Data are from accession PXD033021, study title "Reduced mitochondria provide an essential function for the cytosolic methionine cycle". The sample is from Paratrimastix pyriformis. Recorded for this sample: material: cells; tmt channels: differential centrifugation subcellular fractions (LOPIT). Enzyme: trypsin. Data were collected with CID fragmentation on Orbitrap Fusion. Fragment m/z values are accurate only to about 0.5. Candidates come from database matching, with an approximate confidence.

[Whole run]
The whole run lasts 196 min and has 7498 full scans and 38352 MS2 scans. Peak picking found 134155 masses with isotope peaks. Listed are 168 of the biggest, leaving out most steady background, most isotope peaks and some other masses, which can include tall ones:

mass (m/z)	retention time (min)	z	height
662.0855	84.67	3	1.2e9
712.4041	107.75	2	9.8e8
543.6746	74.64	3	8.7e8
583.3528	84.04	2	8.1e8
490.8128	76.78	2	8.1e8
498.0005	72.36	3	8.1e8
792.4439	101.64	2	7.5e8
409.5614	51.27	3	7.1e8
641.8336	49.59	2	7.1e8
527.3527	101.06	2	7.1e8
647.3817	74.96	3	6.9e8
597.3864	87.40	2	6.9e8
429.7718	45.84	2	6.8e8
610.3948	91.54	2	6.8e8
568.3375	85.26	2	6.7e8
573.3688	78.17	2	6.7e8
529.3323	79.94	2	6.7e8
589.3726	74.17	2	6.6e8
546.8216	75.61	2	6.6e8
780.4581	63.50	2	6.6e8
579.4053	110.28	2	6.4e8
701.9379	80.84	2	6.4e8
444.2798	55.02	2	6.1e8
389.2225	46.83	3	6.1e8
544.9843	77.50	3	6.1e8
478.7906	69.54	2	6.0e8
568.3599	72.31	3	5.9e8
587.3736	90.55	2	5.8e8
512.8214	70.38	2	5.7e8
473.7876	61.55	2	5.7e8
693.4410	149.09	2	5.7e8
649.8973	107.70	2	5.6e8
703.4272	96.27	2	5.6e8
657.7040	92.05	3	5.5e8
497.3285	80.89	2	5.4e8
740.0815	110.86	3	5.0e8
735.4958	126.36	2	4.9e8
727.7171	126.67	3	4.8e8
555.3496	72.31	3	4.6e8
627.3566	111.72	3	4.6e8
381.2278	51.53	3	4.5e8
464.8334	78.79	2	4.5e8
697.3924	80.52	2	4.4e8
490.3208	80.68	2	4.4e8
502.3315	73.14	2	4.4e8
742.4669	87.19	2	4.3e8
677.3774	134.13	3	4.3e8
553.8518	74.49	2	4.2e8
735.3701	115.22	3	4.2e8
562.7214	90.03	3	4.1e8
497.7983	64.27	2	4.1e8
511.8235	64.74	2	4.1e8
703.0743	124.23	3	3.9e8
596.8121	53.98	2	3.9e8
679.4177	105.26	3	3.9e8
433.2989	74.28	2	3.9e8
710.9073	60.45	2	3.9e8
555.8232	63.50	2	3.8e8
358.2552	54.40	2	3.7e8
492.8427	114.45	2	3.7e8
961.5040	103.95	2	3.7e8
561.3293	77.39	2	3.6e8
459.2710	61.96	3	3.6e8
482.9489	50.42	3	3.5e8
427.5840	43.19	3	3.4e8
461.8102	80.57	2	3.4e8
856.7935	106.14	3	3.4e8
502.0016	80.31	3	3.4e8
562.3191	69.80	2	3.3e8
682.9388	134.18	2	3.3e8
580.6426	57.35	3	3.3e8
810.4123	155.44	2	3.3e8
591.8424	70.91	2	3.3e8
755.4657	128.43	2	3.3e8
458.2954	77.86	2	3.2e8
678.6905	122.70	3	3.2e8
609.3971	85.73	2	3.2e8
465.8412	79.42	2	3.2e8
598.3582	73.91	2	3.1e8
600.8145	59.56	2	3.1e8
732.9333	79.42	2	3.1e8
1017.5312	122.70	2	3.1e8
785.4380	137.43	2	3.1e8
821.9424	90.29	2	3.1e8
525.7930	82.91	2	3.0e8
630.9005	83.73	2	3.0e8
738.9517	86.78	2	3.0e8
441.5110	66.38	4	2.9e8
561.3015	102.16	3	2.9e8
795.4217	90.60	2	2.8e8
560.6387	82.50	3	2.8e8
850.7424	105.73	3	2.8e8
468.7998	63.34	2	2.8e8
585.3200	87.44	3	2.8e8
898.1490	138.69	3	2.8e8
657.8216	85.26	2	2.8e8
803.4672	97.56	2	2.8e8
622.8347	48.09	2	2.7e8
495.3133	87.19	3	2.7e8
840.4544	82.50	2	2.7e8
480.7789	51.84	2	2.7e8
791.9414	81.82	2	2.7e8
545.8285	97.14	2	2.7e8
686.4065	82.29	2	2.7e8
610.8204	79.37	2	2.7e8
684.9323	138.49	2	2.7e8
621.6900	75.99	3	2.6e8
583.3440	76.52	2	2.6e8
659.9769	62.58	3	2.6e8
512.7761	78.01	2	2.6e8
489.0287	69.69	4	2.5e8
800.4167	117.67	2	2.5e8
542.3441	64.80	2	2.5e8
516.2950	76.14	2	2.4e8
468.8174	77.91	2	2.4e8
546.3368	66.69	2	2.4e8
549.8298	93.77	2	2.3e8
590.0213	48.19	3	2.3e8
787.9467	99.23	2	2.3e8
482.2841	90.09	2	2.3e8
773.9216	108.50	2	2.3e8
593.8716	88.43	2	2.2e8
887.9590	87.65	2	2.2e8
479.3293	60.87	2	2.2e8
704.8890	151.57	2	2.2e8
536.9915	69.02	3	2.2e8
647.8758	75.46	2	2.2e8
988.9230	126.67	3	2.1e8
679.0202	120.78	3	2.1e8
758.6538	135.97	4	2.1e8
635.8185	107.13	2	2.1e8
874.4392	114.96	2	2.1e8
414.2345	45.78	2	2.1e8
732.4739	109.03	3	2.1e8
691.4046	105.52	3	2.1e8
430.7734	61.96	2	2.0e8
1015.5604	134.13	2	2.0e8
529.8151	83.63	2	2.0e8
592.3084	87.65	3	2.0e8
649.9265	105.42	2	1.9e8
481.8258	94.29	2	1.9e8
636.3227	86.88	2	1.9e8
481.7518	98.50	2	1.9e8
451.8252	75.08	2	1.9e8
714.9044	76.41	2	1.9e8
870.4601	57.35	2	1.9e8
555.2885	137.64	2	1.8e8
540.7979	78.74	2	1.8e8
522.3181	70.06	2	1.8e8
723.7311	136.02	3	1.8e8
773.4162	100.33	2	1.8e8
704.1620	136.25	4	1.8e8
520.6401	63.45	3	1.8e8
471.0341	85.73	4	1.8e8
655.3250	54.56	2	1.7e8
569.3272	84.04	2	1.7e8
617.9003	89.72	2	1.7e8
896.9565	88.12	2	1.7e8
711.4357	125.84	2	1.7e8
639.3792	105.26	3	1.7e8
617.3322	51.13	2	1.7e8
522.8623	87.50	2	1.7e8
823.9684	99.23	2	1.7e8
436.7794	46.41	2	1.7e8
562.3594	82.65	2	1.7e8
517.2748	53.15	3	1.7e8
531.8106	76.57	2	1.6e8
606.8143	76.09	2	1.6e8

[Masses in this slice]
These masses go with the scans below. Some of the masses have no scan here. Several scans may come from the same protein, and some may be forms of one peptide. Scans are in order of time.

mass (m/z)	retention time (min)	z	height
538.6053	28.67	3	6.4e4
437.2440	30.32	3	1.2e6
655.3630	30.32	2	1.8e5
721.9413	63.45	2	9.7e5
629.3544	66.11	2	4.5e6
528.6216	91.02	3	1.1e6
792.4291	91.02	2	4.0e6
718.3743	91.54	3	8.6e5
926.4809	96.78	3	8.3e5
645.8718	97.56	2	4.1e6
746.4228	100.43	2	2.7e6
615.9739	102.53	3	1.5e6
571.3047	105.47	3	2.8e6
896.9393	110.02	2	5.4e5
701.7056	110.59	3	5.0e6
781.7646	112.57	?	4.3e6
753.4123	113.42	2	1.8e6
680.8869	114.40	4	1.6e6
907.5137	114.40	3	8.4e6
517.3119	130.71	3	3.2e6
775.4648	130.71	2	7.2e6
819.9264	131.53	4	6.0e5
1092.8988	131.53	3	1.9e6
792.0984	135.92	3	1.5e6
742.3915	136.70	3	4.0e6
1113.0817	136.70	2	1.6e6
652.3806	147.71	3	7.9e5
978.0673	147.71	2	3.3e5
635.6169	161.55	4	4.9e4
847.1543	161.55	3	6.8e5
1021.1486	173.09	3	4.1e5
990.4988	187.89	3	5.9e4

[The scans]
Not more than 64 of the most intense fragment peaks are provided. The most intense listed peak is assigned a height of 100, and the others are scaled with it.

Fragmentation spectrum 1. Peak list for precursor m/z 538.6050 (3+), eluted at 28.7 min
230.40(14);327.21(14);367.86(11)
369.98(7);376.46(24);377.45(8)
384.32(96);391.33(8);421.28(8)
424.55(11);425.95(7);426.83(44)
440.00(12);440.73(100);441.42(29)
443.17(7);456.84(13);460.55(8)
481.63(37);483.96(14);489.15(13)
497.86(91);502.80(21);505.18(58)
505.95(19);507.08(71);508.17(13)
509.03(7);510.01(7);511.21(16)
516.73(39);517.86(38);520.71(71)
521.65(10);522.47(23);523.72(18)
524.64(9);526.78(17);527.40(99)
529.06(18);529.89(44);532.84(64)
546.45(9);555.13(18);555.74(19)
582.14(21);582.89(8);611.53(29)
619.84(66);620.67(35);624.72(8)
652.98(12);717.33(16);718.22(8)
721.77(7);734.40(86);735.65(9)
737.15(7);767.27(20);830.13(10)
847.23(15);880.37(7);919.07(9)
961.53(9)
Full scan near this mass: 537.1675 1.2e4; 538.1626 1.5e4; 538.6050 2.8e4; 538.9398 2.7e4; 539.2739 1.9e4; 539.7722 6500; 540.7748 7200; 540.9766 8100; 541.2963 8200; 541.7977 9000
Potential peptides:
* RGHC(cam)AANINDEK(tmt)	almost certain, 99%
Matched peaks: b8^2 (440.73), b7^2 (384.32), b9^2 (497.86), y4 (734.40), b11^2 (619.84), p-18^3 (532.84), y2 (505.18), y7^2 (516.73), y6^2 (481.63), y1 (376.46), b5 (582.14), b7 (767.27), b10^2 (555.74), y4-17 (717.33), b4 (511.21), b6^2 (327.21), y4^2 (367.86), b10-18^2 (546.45), y6 (961.53), y4-17 isotope (718.22), y1 isotope (377.45), b8 (880.37)

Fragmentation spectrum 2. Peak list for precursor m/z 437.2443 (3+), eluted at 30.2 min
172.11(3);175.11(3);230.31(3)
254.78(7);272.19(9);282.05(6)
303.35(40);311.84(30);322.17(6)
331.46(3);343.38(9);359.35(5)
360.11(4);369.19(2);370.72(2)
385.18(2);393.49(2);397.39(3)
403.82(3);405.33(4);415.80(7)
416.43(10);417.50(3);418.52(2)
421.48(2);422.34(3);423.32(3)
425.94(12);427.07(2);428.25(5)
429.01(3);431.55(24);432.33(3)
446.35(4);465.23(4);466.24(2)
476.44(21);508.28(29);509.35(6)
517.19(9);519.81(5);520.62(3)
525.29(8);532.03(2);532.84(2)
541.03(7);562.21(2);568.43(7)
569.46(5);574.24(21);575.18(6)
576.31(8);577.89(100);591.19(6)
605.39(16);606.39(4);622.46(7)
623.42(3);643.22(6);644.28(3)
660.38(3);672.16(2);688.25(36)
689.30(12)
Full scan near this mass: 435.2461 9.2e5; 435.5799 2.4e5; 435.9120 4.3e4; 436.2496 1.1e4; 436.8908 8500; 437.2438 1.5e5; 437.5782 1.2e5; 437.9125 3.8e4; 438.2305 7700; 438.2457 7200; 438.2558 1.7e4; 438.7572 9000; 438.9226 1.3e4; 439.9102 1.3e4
Potential peptides:
* (tmt)-ESAGNPPRPR	almost certain, 99%
Matched peaks: b5 (688.25), y5^2 (311.84), y4-17 (508.28), p-18^3 (431.55), b4 (574.24), y9^2 (476.44), y5-17 (605.39), b5 isotope (689.30), b3 (517.19), y2 (272.19), y4 (525.29), y5 (622.46), y4-17 isotope (509.35), b4 isotope (575.18), y5-17 isotope (606.39), y5 isotope (623.42), y1 (175.11)

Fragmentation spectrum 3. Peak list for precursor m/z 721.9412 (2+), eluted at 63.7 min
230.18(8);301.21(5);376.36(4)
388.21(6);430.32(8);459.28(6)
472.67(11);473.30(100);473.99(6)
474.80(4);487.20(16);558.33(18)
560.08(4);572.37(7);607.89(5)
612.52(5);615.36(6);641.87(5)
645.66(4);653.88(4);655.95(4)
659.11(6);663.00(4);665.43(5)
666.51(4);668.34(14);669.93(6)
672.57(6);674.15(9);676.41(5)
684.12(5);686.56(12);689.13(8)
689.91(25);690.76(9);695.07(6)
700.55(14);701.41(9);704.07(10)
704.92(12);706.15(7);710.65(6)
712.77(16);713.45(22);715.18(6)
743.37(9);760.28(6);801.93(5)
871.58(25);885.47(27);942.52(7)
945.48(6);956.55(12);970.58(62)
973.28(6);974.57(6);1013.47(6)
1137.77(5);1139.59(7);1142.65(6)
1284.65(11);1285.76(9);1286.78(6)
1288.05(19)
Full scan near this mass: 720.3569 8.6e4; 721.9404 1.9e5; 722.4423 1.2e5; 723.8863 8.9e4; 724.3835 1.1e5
Potential peptides:
* (tmt)-ASVAGQQVPK(tmt)	almost certain, 99%
Matched peaks: y2 (473.30), b8 (970.58), y6 (885.47), b7 (871.58), b4 (558.33), p-18^2 (712.77), b3 (487.20), y4 (700.55), y7 (956.55), b6 (743.37), y3 (572.37), a8 (942.52), y9 (1142.65), a3 (459.28), b5 (615.36), b2 (388.21), b1 (301.21), y1 (376.36)

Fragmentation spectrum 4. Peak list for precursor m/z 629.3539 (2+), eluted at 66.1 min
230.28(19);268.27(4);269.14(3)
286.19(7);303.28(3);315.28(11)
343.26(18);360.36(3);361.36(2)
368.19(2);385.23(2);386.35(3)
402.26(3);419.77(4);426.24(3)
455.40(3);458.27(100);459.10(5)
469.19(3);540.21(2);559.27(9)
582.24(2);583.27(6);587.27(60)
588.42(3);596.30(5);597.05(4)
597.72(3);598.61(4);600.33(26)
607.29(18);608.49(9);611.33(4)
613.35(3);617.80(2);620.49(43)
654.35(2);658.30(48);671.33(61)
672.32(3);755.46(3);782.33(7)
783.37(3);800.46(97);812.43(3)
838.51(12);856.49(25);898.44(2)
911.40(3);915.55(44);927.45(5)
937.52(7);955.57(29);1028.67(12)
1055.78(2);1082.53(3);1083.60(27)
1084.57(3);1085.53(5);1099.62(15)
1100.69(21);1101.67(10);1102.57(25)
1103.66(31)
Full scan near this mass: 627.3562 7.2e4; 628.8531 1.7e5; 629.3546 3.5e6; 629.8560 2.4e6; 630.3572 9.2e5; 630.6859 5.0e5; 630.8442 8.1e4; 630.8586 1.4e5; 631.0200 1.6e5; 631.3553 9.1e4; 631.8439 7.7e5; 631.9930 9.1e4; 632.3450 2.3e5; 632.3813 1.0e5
Potential peptides:
* (tmt)-LDEAPTVQR	almost certain, 99%
Matched peaks: b2 (458.27), y7 (800.46), y6 (671.33), b3 (587.27), b4 (658.30), y8 (915.55), p-18^2 (620.49), b7 (955.57), b8 (1083.60), y5 (600.33), b6 (856.49), b1 (343.26), b6-18 (838.51), a1 (315.28), a3 (559.27), b7-18 (937.52), y7-18 (782.33), y2-17 (286.19), y5-17 (583.27), b2 isotope (459.10), b5 (755.46), y3 (402.26), b8 isotope (1084.57), y2 (303.28), y6 isotope (672.32), b3 isotope (588.42), y3-17 (385.23), y8-17 (898.44), y6-17 (654.35)

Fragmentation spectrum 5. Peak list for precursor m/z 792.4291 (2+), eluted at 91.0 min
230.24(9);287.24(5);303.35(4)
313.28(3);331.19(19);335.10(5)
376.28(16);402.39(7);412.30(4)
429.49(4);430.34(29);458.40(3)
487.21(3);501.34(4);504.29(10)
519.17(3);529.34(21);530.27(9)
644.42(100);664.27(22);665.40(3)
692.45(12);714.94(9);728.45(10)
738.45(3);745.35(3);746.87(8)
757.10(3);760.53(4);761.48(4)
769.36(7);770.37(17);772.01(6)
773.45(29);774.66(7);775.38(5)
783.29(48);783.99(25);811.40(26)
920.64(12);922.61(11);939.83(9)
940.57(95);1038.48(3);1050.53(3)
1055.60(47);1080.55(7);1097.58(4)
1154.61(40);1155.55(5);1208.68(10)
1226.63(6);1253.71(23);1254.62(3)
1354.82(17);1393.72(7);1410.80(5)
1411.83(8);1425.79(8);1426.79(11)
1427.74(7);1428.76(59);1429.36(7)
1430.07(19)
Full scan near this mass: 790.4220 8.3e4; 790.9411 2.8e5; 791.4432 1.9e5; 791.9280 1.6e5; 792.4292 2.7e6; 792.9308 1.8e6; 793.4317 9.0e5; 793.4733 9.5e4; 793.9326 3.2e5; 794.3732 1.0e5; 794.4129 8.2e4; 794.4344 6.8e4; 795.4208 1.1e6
Potential peptides:
* (tmt)-TVVDEFC(cam)QK(tmt)	almost certain, 99%
Matched peaks: b4 (644.42), y5 (940.57), p-18^2 (783.29), y6 (1055.60), y7 (1154.61), b2 (430.34), b5 (773.45), y4 (811.40), y8 (1253.71), y3 (664.27), b3 (529.34), b1 (331.19), y1 (376.28), b6 (920.64), y5-18 (922.61), y2 (504.29), b8 (1208.68), b3 isotope (530.27), b7 (1080.55), a2 (402.39), y7 isotope (1155.55), a3 (501.34), b2-18 (412.30), a1 (303.35), y8 isotope (1254.62), y6-17 (1038.48), y2-17 (487.21), y3 isotope (665.40)

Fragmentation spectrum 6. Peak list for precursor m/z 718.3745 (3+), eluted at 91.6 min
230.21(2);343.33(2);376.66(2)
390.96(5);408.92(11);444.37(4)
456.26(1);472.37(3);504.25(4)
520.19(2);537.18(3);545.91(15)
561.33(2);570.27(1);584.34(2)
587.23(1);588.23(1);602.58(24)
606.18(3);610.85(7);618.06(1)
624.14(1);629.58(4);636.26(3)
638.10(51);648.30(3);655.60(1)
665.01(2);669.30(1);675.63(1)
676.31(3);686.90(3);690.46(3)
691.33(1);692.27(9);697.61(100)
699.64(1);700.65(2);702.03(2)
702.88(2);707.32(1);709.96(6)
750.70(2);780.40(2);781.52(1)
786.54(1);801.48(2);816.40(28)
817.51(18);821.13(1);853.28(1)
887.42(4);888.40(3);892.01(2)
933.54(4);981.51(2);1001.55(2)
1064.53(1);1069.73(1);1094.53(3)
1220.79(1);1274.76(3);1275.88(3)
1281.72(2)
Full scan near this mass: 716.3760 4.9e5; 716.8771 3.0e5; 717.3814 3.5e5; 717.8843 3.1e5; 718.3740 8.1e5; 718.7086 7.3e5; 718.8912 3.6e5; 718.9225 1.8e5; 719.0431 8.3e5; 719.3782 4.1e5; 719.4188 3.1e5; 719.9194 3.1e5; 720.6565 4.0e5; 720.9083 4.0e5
Potential peptides: unknown

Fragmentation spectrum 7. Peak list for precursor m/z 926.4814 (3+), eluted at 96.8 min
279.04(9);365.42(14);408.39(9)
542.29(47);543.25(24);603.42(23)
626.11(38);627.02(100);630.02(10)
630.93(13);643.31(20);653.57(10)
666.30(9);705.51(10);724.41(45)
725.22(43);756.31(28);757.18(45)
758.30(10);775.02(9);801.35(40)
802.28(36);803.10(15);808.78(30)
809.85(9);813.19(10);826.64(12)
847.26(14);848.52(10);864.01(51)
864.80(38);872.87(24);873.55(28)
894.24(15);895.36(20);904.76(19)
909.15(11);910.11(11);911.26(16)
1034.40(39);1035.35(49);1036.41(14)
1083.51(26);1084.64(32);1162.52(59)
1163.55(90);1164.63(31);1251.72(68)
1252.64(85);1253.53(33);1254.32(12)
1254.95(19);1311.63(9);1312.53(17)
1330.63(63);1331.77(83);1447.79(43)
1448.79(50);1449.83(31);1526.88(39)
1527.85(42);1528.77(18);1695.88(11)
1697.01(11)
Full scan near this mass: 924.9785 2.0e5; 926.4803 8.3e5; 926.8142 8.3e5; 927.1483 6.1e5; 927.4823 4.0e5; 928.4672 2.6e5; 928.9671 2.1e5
Potential peptides:
* (tmt)-YYSIYDQPAPVPAPGQPTPPHPR	highly likely, 90%
Matched peaks: y12 (1251.72), b9 (1330.63), b7 (1162.52), y10^2 (542.29), y14^2 (724.41), y14 (1447.79), b11 isotope (1527.85), y7 (801.35), b11 (1526.88), b6 (1034.40), y12^2 (626.11), y16^2 (808.78), b4 (756.31), y10 (1083.51), y17^2 (872.87), y5 (603.42), b3 (643.31), b9-18 (1312.53)

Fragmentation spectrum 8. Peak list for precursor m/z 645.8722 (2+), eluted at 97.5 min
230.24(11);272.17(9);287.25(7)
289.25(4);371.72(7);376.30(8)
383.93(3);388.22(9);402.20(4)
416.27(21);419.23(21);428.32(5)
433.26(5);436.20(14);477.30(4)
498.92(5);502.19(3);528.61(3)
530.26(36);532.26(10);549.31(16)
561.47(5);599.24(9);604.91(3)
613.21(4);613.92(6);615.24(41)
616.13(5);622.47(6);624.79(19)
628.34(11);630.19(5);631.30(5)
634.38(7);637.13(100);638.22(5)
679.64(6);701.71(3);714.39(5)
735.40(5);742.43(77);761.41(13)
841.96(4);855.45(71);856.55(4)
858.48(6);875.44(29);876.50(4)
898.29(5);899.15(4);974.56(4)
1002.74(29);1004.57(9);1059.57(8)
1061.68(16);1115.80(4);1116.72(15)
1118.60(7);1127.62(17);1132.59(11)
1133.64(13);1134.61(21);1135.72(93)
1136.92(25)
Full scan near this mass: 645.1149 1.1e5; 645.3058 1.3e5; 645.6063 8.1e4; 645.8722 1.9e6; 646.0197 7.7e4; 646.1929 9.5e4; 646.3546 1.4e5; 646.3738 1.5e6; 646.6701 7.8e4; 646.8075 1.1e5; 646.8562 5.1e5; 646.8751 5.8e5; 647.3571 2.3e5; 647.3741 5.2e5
Potential peptides:
* (tmt)-GENIVLFGGR	almost certain, 99%
Matched peaks: p-18^2 (637.13), b5 (742.43), b6 (855.45), b3 (530.26), y8 (875.44), b2 (416.27), y4-17 (419.23), y5 (549.31), b9 (1116.72), y4 (436.20), y7 (761.41), y5-17 (532.26), a2 (388.22), y3-17 (272.17), y9 (1004.57), b8 (1059.57), b1 (287.25), y8-17 (858.48), a5 (714.39), y6-17 (631.30), y3 (289.25), a7 (974.56), b6 isotope (856.55), y8 isotope (876.50), a3 (502.19)

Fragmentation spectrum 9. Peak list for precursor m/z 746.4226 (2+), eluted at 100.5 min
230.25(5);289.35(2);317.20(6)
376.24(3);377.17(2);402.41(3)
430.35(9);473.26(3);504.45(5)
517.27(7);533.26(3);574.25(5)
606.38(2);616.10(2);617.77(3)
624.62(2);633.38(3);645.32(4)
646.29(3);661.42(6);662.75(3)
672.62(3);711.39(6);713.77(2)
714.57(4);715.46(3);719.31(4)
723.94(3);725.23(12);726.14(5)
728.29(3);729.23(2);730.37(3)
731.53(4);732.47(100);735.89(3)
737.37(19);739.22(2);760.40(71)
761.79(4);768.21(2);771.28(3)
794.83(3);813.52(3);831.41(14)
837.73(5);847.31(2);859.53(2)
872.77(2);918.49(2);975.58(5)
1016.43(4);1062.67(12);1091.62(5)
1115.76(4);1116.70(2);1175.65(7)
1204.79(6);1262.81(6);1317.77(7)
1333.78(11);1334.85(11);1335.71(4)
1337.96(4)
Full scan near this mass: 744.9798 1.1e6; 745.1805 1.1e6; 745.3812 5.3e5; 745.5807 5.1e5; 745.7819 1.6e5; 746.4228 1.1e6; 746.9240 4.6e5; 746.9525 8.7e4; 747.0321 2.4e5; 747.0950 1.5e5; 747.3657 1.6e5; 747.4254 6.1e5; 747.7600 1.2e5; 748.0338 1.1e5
Potential peptides:
* (tmt)-SLSGADAPYILR	almost certain, 99%
Matched peaks: y6 (732.47), b6 (760.40), p-18^2 (737.37), b7 (831.41), y10 (1062.67), b2 (430.35), b3 (517.27), b11 (1317.77), y11 (1175.65), b10 (1204.79), b1 (317.20), y5 (661.42), b9 (1091.62), y9 (975.58), b5 (645.32), a2 (402.41), b7-18 (813.52), y8 (918.49), a1 (289.35)

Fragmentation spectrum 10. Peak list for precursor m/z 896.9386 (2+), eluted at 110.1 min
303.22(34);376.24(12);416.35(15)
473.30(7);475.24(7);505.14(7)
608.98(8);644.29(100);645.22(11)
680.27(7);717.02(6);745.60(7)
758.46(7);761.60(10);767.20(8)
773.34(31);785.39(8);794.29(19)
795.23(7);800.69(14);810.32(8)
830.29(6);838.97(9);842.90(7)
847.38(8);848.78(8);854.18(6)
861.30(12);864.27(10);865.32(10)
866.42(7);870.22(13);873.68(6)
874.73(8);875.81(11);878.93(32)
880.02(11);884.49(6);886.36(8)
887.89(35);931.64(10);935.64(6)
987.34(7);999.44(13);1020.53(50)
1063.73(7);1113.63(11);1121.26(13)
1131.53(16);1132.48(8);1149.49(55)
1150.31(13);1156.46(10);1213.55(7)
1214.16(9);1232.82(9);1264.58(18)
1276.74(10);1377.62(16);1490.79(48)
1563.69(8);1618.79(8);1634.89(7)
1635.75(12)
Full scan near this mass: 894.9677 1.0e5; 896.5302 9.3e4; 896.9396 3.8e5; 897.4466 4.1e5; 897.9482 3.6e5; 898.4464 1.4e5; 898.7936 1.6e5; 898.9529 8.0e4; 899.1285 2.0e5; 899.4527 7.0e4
Potential peptides:
* (tmt)-WLDEPENYVDGAR	almost certain, 99%
Matched peaks: b3 (644.29), y10 (1149.49), y9 (1020.53), b10 (1490.79), p-18^2 (887.89), y3 (303.22), b4 (773.34), y7 (794.29), y11 (1264.58), y10-18 (1131.53), y12 (1377.62), b1 (416.35), y10 isotope (1150.31), b5 (870.22), b6 (999.44), b7 (1113.63), b3 isotope (645.22), b8 (1276.74), b12 (1618.79), y7 isotope (795.23)

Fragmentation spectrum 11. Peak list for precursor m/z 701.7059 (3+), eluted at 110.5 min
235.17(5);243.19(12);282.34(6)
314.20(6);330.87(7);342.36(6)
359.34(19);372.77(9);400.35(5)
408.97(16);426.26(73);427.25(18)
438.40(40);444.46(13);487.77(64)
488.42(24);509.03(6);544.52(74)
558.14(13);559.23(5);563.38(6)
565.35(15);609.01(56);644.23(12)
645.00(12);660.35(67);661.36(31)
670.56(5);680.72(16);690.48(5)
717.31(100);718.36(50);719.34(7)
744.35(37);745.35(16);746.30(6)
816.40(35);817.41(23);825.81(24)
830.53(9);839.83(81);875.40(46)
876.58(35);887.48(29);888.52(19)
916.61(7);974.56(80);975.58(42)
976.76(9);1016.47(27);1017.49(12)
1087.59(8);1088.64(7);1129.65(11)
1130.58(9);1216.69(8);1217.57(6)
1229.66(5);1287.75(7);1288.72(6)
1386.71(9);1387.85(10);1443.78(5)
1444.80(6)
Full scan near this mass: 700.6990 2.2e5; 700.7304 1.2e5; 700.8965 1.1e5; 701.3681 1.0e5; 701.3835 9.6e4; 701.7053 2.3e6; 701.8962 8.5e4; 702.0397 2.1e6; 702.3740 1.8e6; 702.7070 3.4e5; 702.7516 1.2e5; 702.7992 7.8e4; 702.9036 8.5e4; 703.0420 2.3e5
Potential peptides:
* (tmt)-AEQWMVLEAVGPHPGPR	almost certain, 99%
Matched peaks: y7 (717.31), b13^2 (839.83), b6 (974.56), y4 (426.26), y6 (660.35), b6^2 (487.77), b8^2 (609.01), y7 isotope (718.36), b5 (875.40), b6 isotope (975.58), b5^2 (438.40), b4 (744.35), y8 (816.40), y6 isotope (661.36), y9 (887.48), y10 (1016.47), y8 isotope (817.41), y9 isotope (888.52), y7^2 (359.34), y4 isotope (427.25), y8^2 (408.97), y13^2 (680.72), b4 isotope (745.35), y11^2 (565.35), b3 (558.14), y9^2 (444.46), y10 isotope (1017.49), b9^2 (644.23), y11 (1129.65), b10 isotope (1387.85), b13-18^2 (830.53), b10 (1386.71), b4^2 (372.77), y11 isotope (1130.58), b7 (1087.59), b8 (1216.69), b9 (1287.75), y6^2 (330.87), b15^2 (916.61), y10^2 (509.03), y5 (563.38), y5^2 (282.34), b9 isotope (1288.72), b8 isotope (1217.57), b11 isotope (1444.80), b11 (1443.78), b3 isotope (559.23)

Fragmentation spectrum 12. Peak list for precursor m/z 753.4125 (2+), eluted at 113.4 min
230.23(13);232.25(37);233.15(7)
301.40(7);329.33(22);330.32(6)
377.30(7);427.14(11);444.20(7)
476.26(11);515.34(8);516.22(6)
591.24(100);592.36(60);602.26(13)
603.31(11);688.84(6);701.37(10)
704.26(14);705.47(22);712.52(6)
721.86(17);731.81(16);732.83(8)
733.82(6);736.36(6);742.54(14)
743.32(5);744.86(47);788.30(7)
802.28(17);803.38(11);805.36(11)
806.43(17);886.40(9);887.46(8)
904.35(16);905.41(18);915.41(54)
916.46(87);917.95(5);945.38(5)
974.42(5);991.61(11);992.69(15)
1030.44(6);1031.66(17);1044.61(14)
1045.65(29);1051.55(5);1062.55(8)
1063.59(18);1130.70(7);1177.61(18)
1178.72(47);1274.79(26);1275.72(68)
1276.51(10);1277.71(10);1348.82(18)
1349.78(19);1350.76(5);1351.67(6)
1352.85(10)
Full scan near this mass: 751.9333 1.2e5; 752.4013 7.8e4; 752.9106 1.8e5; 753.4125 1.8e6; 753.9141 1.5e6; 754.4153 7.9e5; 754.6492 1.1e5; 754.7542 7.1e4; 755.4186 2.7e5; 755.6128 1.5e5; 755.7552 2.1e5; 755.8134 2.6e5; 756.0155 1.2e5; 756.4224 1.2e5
Potential peptides:
* (tmt)-VFDLTVSAPDGR	almost certain, 99%
Matched peaks: b3 (591.24), y9 (915.41), p-18^2 (744.86), y2 (232.25), b10 (1274.79), b1 (329.33), y11 (1177.61), y8 (802.28), b6 (904.35), b4 (704.26), b8-18 (1044.61), y6 (602.26), b5 (805.36), b2 (476.26), y8 isotope (803.38), b7 (991.61), y4-17 (427.14), y7 (701.37), b6-18 (886.40), y5 (515.34), b8 (1062.55), y4 (444.20), y10 (1030.44)

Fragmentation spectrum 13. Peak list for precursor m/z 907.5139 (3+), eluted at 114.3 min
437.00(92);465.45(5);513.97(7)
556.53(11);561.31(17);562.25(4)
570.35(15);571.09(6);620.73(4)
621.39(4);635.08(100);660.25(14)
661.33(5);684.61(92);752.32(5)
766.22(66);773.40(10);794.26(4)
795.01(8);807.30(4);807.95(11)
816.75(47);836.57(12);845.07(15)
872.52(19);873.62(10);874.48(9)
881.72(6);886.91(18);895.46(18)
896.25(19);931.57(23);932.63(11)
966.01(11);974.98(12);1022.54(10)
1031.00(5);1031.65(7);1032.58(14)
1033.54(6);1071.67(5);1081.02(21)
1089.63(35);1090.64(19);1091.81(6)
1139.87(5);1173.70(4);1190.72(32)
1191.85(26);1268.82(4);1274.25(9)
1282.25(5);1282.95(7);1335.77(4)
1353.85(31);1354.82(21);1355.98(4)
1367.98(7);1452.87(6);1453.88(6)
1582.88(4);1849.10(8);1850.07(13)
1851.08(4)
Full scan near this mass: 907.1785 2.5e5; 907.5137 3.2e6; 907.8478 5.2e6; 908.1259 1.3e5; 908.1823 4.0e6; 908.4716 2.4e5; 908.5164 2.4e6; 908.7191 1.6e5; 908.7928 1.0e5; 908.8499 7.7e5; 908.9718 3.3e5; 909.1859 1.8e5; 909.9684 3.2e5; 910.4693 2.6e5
Potential peptides:
* (tmt)-K(tmt)IGDGPIEVYTGTGTLVGTVER	almost certain, 99%
Matched peaks: b8^2 (635.08), b4^2 (437.00), b9^2 (684.61), b10^2 (766.22), b11^2 (816.75), y11 (1089.63), y12 (1190.72), y13 (1353.85), y12 isotope (1191.85), y9 (931.57), y13 isotope (1354.82), b17^2 (1081.02), y11 isotope (1090.64), b4 (872.52), b13^2 (895.46), y5 (561.31), b7^2 (570.35), b12^2 (845.07), y10 (1032.58), y6 (660.25), b15^2 (974.98), b11-17^2 or b11-18^2 (807.95), b15-17^2 or b15-18^2 (966.01), y9 isotope (932.63), b16-18^2 or b16-17^2 (1022.54), b4 isotope (873.62), y7 (773.40), y8 (874.48), y18 (1849.10), b9 (1367.98), b6^2 (513.97), y10 isotope (1033.54), y14 (1452.87), y14 isotope (1453.88), b5^2 (465.45), b16^2 (1031.00), b7 (1139.87), y6 isotope (661.33), b8 (1268.82), y5 isotope (562.25), y13-18 (1335.77), y12-17 (1173.70)

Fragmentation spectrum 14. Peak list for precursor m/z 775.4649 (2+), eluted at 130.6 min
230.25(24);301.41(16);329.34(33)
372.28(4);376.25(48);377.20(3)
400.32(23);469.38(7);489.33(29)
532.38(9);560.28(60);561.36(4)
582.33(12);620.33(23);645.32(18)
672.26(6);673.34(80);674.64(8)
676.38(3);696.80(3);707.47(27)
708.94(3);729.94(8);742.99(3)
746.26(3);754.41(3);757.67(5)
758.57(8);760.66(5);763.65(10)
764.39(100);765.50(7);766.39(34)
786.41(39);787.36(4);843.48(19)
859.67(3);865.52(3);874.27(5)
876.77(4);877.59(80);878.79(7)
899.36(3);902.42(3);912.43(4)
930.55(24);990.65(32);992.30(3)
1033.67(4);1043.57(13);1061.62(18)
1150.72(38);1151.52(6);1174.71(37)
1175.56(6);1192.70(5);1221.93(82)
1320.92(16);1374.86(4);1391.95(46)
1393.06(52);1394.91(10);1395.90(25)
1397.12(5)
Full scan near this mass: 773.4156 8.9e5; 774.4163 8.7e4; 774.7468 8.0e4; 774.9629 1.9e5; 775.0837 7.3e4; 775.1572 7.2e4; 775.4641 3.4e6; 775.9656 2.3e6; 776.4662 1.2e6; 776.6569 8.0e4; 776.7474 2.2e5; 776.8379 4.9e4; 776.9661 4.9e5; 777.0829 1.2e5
Potential peptides:
* (tmt)-VAC(cam)IIGSMIK(tmt)	almost certain, 99%
Matched peaks: y5 (764.39), y9 (1221.93), b4 (673.34), y6 (877.59), b3 (560.28), y1 (376.25), b5 (786.41), y8 (1150.72), b9 (1174.71), p-18^2 (766.39), b1 (329.34), y7 (990.65), y2 (489.33), y4 (707.47), b7 (930.55), b2 (400.32), y3 (620.33), b6 (843.48), b8 (1061.62), a4 (645.32), a1 (301.41), b8-18 (1043.57), a3 (532.38), a5 (758.57), y5 isotope (765.50), y6 isotope (878.79), y8 isotope (1151.52), b9 isotope (1175.56), a2 (372.28), b5 isotope (787.36), b3 isotope (561.36), a8 (1033.67), y1 isotope (377.20), y6-18 (859.67)

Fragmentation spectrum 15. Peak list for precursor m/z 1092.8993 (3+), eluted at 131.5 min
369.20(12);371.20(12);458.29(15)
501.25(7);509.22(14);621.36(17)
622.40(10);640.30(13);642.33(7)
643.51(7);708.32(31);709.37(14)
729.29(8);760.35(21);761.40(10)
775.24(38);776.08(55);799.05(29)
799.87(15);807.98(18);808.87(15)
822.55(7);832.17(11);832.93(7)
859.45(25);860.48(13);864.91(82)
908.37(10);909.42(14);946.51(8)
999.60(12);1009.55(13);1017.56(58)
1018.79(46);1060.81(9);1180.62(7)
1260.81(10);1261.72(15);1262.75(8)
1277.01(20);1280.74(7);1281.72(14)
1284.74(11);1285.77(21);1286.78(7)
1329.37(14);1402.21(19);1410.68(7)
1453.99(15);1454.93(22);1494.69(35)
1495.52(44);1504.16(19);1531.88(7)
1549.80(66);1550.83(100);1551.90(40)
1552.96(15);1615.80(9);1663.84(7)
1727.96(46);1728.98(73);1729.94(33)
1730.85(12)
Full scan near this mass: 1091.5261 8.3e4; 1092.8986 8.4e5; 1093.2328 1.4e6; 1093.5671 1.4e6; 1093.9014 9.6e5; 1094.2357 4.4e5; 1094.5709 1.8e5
Potential peptides:
* (tmt)-ASLSGDVSAAPVGDSAIPATGDVTSLSYSVPR	highly likely, 90%
Matched peaks: b17^2 (864.91), y15 (1549.80), b9 (1017.56), b17 (1727.96), y6 (708.32), b16-18^2 (799.05), b7 (859.45), b6 (760.35), b16^2 (807.98), y5 (621.36), y4 (458.29), b29^2 (1453.99), y6 isotope (709.37), b7 isotope (860.48), y9 (1009.55), y3 (371.20), y16^2 (832.17), b12 (1284.74), b6 isotope (761.40), y8 (908.37), b8 (946.51), b28^2 (1410.68), y15-18 (1531.88), b3 (501.25), y12 (1280.74)

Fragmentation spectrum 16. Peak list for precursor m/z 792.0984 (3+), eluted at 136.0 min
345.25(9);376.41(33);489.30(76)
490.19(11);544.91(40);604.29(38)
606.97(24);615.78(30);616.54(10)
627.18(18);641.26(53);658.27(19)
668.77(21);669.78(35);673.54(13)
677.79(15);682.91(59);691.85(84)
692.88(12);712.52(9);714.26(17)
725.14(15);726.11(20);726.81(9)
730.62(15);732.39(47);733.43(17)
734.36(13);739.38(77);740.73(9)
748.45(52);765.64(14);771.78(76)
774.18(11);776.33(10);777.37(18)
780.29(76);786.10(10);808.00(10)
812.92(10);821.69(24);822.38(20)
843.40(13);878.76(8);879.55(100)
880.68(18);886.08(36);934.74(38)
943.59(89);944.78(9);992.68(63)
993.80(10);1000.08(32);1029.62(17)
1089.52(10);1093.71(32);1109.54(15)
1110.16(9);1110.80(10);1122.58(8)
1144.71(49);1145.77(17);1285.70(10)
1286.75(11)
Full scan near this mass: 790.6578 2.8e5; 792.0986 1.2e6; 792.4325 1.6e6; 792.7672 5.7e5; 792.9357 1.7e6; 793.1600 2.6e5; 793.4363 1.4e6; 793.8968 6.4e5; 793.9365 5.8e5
Potential peptides:
* (tmt)-DLTVQGWDHTLFQDLK(tmt)	almost certain, 99%
Matched peaks: y5 (879.55), b14^2 (943.59), b10^2 (691.85), y2 (489.30), y6 (992.68), b9^2 (641.26), b11^2 (748.45), b8 (1144.71), y4 (732.39), b14-18^2 (934.74), y3 (604.29), b13^2 (886.08), y1 (376.41), y7 (1093.71), b15^2 (1000.08), y8^2 (615.78), b12^2 (822.38), b4 (658.27), y5 isotope (880.68), y4 isotope (733.43), b8 isotope (1145.77), b7 (1029.62), b6 (843.40), y9^2 (673.54), y2 isotope (490.19), y6 isotope (993.80), b12-18^2 (812.92), b1 (345.25)

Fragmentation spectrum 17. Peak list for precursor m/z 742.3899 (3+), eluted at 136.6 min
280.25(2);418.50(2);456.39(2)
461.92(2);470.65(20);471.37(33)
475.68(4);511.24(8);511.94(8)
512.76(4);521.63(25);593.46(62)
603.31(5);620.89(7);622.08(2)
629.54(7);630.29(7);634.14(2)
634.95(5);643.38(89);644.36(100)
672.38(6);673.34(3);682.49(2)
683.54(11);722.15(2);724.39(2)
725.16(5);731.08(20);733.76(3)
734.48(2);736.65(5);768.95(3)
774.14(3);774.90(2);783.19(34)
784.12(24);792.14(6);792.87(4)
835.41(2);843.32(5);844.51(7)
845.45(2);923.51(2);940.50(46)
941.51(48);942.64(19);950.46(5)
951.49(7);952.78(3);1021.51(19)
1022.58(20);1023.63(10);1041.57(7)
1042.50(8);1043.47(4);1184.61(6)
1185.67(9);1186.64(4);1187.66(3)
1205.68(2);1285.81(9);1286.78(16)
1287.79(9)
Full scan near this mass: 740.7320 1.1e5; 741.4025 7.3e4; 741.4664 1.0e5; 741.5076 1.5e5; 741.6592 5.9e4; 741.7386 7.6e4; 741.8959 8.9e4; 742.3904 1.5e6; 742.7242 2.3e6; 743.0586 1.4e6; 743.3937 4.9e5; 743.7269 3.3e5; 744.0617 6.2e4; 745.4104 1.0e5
Potential peptides:
* (tmt)-LLTDYDAYTPTVPELER	almost certain, 99%
Matched peaks: y5 (643.38), y16^2 (941.51), y8 (940.50), b12-18^2 (783.19), y9^2 (521.63), y8^2 (470.65), b7 (1021.51), b9 (1285.81), y9 (1041.57), b12^2 (792.14), b4 (672.38), b8 (1184.61), b6 (950.46), b4 isotope (673.34), b2 (456.39), b5 (835.41)

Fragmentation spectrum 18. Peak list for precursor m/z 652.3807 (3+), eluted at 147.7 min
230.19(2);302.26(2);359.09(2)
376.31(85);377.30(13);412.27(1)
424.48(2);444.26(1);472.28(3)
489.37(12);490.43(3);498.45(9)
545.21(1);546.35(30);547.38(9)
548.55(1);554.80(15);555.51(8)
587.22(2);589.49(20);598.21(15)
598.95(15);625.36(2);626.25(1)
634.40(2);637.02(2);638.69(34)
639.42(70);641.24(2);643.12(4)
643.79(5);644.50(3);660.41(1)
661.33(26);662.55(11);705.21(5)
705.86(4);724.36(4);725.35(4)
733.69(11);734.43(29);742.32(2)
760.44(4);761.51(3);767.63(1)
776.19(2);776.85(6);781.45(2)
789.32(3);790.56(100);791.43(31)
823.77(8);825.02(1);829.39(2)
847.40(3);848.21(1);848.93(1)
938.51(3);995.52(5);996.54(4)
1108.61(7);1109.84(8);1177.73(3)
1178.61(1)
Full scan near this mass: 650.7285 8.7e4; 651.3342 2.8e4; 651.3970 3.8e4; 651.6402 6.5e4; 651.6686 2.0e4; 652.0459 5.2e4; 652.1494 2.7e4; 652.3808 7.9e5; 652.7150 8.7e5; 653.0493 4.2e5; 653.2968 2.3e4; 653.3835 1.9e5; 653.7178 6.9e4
Potential peptides:
* (tmt)-TFFVVDGLSVDGIK(tmt)	almost certain, 99%
Matched peaks: b13^2 (790.56), y1 (376.31), b10-18^2 (638.69), y3 (546.35), y4 (661.33), b9-18^2 (589.49), b9^2 (598.21), b8^2 (554.80), y1 isotope (377.30), y2 (489.37), b12^2 (733.69), y3 isotope (547.38), b7^2 (498.45), b8 (1108.61), b7 (995.52), y5 (760.44), b4 (724.36), b9-18 (1177.73), y6 (847.40), y2 isotope (490.43), b6 (938.51), b13-18^2 (781.45), b3 (625.36), b9-18 isotope (1178.61), y6 isotope (848.21)

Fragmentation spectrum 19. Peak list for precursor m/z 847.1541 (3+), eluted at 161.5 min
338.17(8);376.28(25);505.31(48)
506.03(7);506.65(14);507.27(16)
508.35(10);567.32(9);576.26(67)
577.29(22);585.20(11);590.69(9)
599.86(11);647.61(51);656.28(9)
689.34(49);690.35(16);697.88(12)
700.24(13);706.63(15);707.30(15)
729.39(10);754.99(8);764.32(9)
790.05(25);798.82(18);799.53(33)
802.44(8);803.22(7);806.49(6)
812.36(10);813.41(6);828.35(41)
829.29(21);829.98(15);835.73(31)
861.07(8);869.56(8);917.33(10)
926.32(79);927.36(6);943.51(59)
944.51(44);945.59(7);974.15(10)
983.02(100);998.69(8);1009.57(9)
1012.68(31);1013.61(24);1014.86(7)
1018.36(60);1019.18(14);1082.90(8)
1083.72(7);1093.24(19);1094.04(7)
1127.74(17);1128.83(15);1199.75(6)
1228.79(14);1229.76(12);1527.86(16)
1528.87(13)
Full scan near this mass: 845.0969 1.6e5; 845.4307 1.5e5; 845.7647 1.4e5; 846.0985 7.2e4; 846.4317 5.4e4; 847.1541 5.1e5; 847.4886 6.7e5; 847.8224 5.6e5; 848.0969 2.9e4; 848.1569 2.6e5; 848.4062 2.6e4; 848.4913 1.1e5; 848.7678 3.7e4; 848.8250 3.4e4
Potential peptides:
* (tmt)-SAPLMVDPGTLTDPLLIAEK(tmt)	almost certain, 99%
Matched peaks: b17^2 (983.02), b16^2 (926.32), y3 (576.26), b18^2 (1018.36), b7 (943.51), b11-18^2 (647.61), y4 (689.34), y2 (505.31), b7 isotope (944.51), b6 (828.35), y7 (1012.68), y1 (376.28), y13-18^2 (790.05), y7 isotope (1013.61), y3 isotope (577.29), b6 isotope (829.29), y13^2 (798.82), y8 (1127.74), y4 isotope (690.35), b13 (1527.86), y8 isotope (1128.83), b12^2 (707.30), y9 (1228.79), b13 isotope (1528.87), y9 isotope (1229.76), b12-18^2 (697.88), b10^2 (599.86), b5 (729.39), b11^2 (656.28), b13^2 (764.32), b15^2 (869.56), y5 (802.44), b19^2 (1082.90)

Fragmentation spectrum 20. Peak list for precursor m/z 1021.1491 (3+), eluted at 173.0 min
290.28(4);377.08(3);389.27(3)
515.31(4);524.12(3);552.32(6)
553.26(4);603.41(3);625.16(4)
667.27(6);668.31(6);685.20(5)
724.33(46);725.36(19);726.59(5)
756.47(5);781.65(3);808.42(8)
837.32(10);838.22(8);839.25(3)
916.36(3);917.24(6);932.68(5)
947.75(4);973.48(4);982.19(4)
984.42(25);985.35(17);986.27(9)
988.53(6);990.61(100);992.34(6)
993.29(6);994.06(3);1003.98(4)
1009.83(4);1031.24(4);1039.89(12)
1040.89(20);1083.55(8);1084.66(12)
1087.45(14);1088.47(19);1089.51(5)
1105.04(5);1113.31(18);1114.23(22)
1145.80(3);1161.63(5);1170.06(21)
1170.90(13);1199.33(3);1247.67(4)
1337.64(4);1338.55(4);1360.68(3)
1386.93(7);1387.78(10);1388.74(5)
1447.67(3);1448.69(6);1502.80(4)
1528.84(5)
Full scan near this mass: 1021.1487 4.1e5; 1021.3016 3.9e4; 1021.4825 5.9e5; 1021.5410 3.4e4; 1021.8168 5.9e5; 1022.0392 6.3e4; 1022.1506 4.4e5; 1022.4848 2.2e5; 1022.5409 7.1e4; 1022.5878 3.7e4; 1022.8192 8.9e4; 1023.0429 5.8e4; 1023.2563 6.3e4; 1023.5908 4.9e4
Potential peptides:
* (tmt)-FFTMC(cam)GNPTTDLSNYVFLGDYVDR	almost certain, 99%
Matched peaks: y6 (724.33), y8 (984.42), y6 isotope (725.36), b17^2 (1113.31), y8 isotope (985.35), b7 (1087.45), b16^2 (1039.89), y7 (837.32), y9 (1083.55), y5 (667.27), y4 (552.32), b4 (756.47), b6 (973.48), y3 (389.27), y11 (1360.68), b5 (916.36), b1 (377.08), y12 (1447.67)

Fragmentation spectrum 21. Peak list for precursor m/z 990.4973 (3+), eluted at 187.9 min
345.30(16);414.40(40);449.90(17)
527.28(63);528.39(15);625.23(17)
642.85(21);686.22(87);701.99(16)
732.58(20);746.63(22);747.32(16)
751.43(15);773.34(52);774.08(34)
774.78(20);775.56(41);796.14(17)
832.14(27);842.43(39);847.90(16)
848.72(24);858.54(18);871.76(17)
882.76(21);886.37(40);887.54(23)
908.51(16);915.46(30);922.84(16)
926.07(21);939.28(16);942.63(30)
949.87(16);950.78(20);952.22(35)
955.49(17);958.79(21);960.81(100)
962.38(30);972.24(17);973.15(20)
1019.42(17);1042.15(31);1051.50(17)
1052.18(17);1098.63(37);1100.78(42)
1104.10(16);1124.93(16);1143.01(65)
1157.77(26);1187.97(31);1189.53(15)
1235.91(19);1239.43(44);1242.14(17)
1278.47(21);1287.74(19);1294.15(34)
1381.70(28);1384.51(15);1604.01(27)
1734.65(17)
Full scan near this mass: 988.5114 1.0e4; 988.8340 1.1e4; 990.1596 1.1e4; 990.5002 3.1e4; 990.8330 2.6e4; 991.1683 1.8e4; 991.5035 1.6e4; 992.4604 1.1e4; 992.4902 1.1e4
Potential peptides: no peptide assigned

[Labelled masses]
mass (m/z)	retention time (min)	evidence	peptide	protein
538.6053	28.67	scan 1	RGHC(cam)AANINDEK(tmt)	Serine/threonine-protein phosphatase PP1 isozyme 9 (A0ABQ8UUX6)
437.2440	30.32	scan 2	(tmt)-ESAGNPPRPR	Serine/threonine-protein phosphatase PP1 isozyme 9 (A0ABQ8UUX6)
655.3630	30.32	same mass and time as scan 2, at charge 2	(tmt)-ESAGNPPRPR	Serine/threonine-protein phosphatase PP1 isozyme 9 (A0ABQ8UUX6)
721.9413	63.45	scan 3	(tmt)-ASVAGQQVPK(tmt)	Serine/threonine-protein phosphatase PP1 isozyme 9 (A0ABQ8UUX6)
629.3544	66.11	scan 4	(tmt)-LDEAPTVQR	NTF2-related export protein (A0ABQ8UG37)
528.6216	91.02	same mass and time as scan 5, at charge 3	(tmt)-TVVDEFC(cam)QK(tmt)	Serine/threonine-protein phosphatase PP1 isozyme 9 (A0ABQ8UUX6)
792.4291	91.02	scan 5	(tmt)-TVVDEFC(cam)QK(tmt)	Serine/threonine-protein phosphatase PP1 isozyme 9 (A0ABQ8UUX6)
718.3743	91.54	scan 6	unassigned	-
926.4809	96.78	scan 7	(tmt)-YYSIYDQPAPVPAPGQPTPPHPR	NTF2-related export protein (A0ABQ8UG37)
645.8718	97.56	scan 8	(tmt)-GENIVLFGGR	Serine/threonine-protein phosphatase PP1 isozyme 9 (A0ABQ8UUX6)
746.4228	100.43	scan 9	(tmt)-SLSGADAPYILR	Uncharacterized protein (A0ABQ8UN28)
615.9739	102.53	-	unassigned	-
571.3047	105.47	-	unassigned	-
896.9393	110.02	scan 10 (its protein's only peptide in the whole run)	(tmt)-WLDEPENYVDGAR	Uncharacterized protein (A0ABQ8UB89) (rests on one peptide)
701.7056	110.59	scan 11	(tmt)-AEQWMVLEAVGPHPGPR	Serine/threonine-protein phosphatase PP1 isozyme 9 (A0ABQ8UUX6)
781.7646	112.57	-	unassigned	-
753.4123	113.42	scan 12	(tmt)-VFDLTVSAPDGR	Uncharacterized protein (A0ABQ8UN28)
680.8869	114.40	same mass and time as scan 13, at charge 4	(tmt)-K(tmt)IGDGPIEVYTGTGTLVGTVER	Uncharacterized protein (A0ABQ8UN28)
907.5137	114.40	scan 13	(tmt)-K(tmt)IGDGPIEVYTGTGTLVGTVER	Uncharacterized protein (A0ABQ8UN28)
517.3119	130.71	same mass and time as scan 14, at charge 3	(tmt)-VAC(cam)IIGSMIK(tmt)	Uncharacterized protein (A0ABQ8UN28)
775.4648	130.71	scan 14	(tmt)-VAC(cam)IIGSMIK(tmt)	Uncharacterized protein (A0ABQ8UN28)
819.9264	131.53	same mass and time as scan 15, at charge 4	(tmt)-ASLSGDVSAAPVGDSAIPATGDVTSLSYSVPR	Serine/threonine-protein phosphatase PP1 isozyme 9 (A0ABQ8UUX6)
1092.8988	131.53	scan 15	(tmt)-ASLSGDVSAAPVGDSAIPATGDVTSLSYSVPR	Serine/threonine-protein phosphatase PP1 isozyme 9 (A0ABQ8UUX6)
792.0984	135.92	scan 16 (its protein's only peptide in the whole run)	(tmt)-DLTVQGWDHTLFQDLK(tmt)	non-specific serine/threonine protein kinase (A0ABQ8U793) (rests on one peptide)
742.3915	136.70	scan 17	(tmt)-LLTDYDAYTPTVPELER	Serine/threonine-protein phosphatase PP1 isozyme 9 (A0ABQ8UUX6)
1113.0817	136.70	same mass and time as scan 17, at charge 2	(tmt)-LLTDYDAYTPTVPELER	Serine/threonine-protein phosphatase PP1 isozyme 9 (A0ABQ8UUX6)
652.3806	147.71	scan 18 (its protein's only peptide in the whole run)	(tmt)-TFFVVDGLSVDGIK(tmt)	Endonuclease V (A0ABQ8UHR3) (rests on one peptide)
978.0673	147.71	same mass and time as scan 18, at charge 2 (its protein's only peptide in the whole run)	(tmt)-TFFVVDGLSVDGIK(tmt)	Endonuclease V (A0ABQ8UHR3) (rests on one peptide)
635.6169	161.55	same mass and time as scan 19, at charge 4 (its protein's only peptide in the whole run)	(tmt)-SAPLMVDPGTLTDPLLIAEK(tmt)	DNA-directed RNA polymerase I (A0ABQ8UVP7) (rests on one peptide)
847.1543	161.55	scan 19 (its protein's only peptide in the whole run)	(tmt)-SAPLMVDPGTLTDPLLIAEK(tmt)	DNA-directed RNA polymerase I (A0ABQ8UVP7) (rests on one peptide)
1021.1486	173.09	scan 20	(tmt)-FFTMC(cam)GNPTTDLSNYVFLGDYVDR	Serine/threonine-protein phosphatase PP1 isozyme 9 (A0ABQ8UUX6)
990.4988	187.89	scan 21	unassigned	-

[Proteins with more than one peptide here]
- Scans 1, 2, 3, 5, 8, 11, 15, 17 and 20: 9 peptides of Serine/threonine-protein phosphatase PP1 isozyme 9 (PAPYR_125, A0ABQ8UUX6). These scans cover residues 28-37, 103-112, 166-177, 252-268, 352-393, 470-486, 524-547 and 674-682 of its 875 residues.
- Scans 4 and 7: 2 peptides of NTF2-related export protein (PAPYR_9202, A0ABQ8UG37). These scans cover residues 16-38 and 69-77 of its 137 residues.
- Scans 9, 12, 13 and 14: 4 peptides of Uncharacterized protein (PAPYR_3225, A0ABQ8UN28). These scans cover residues 166-177, 217-250 and 310-319 of its 328 residues.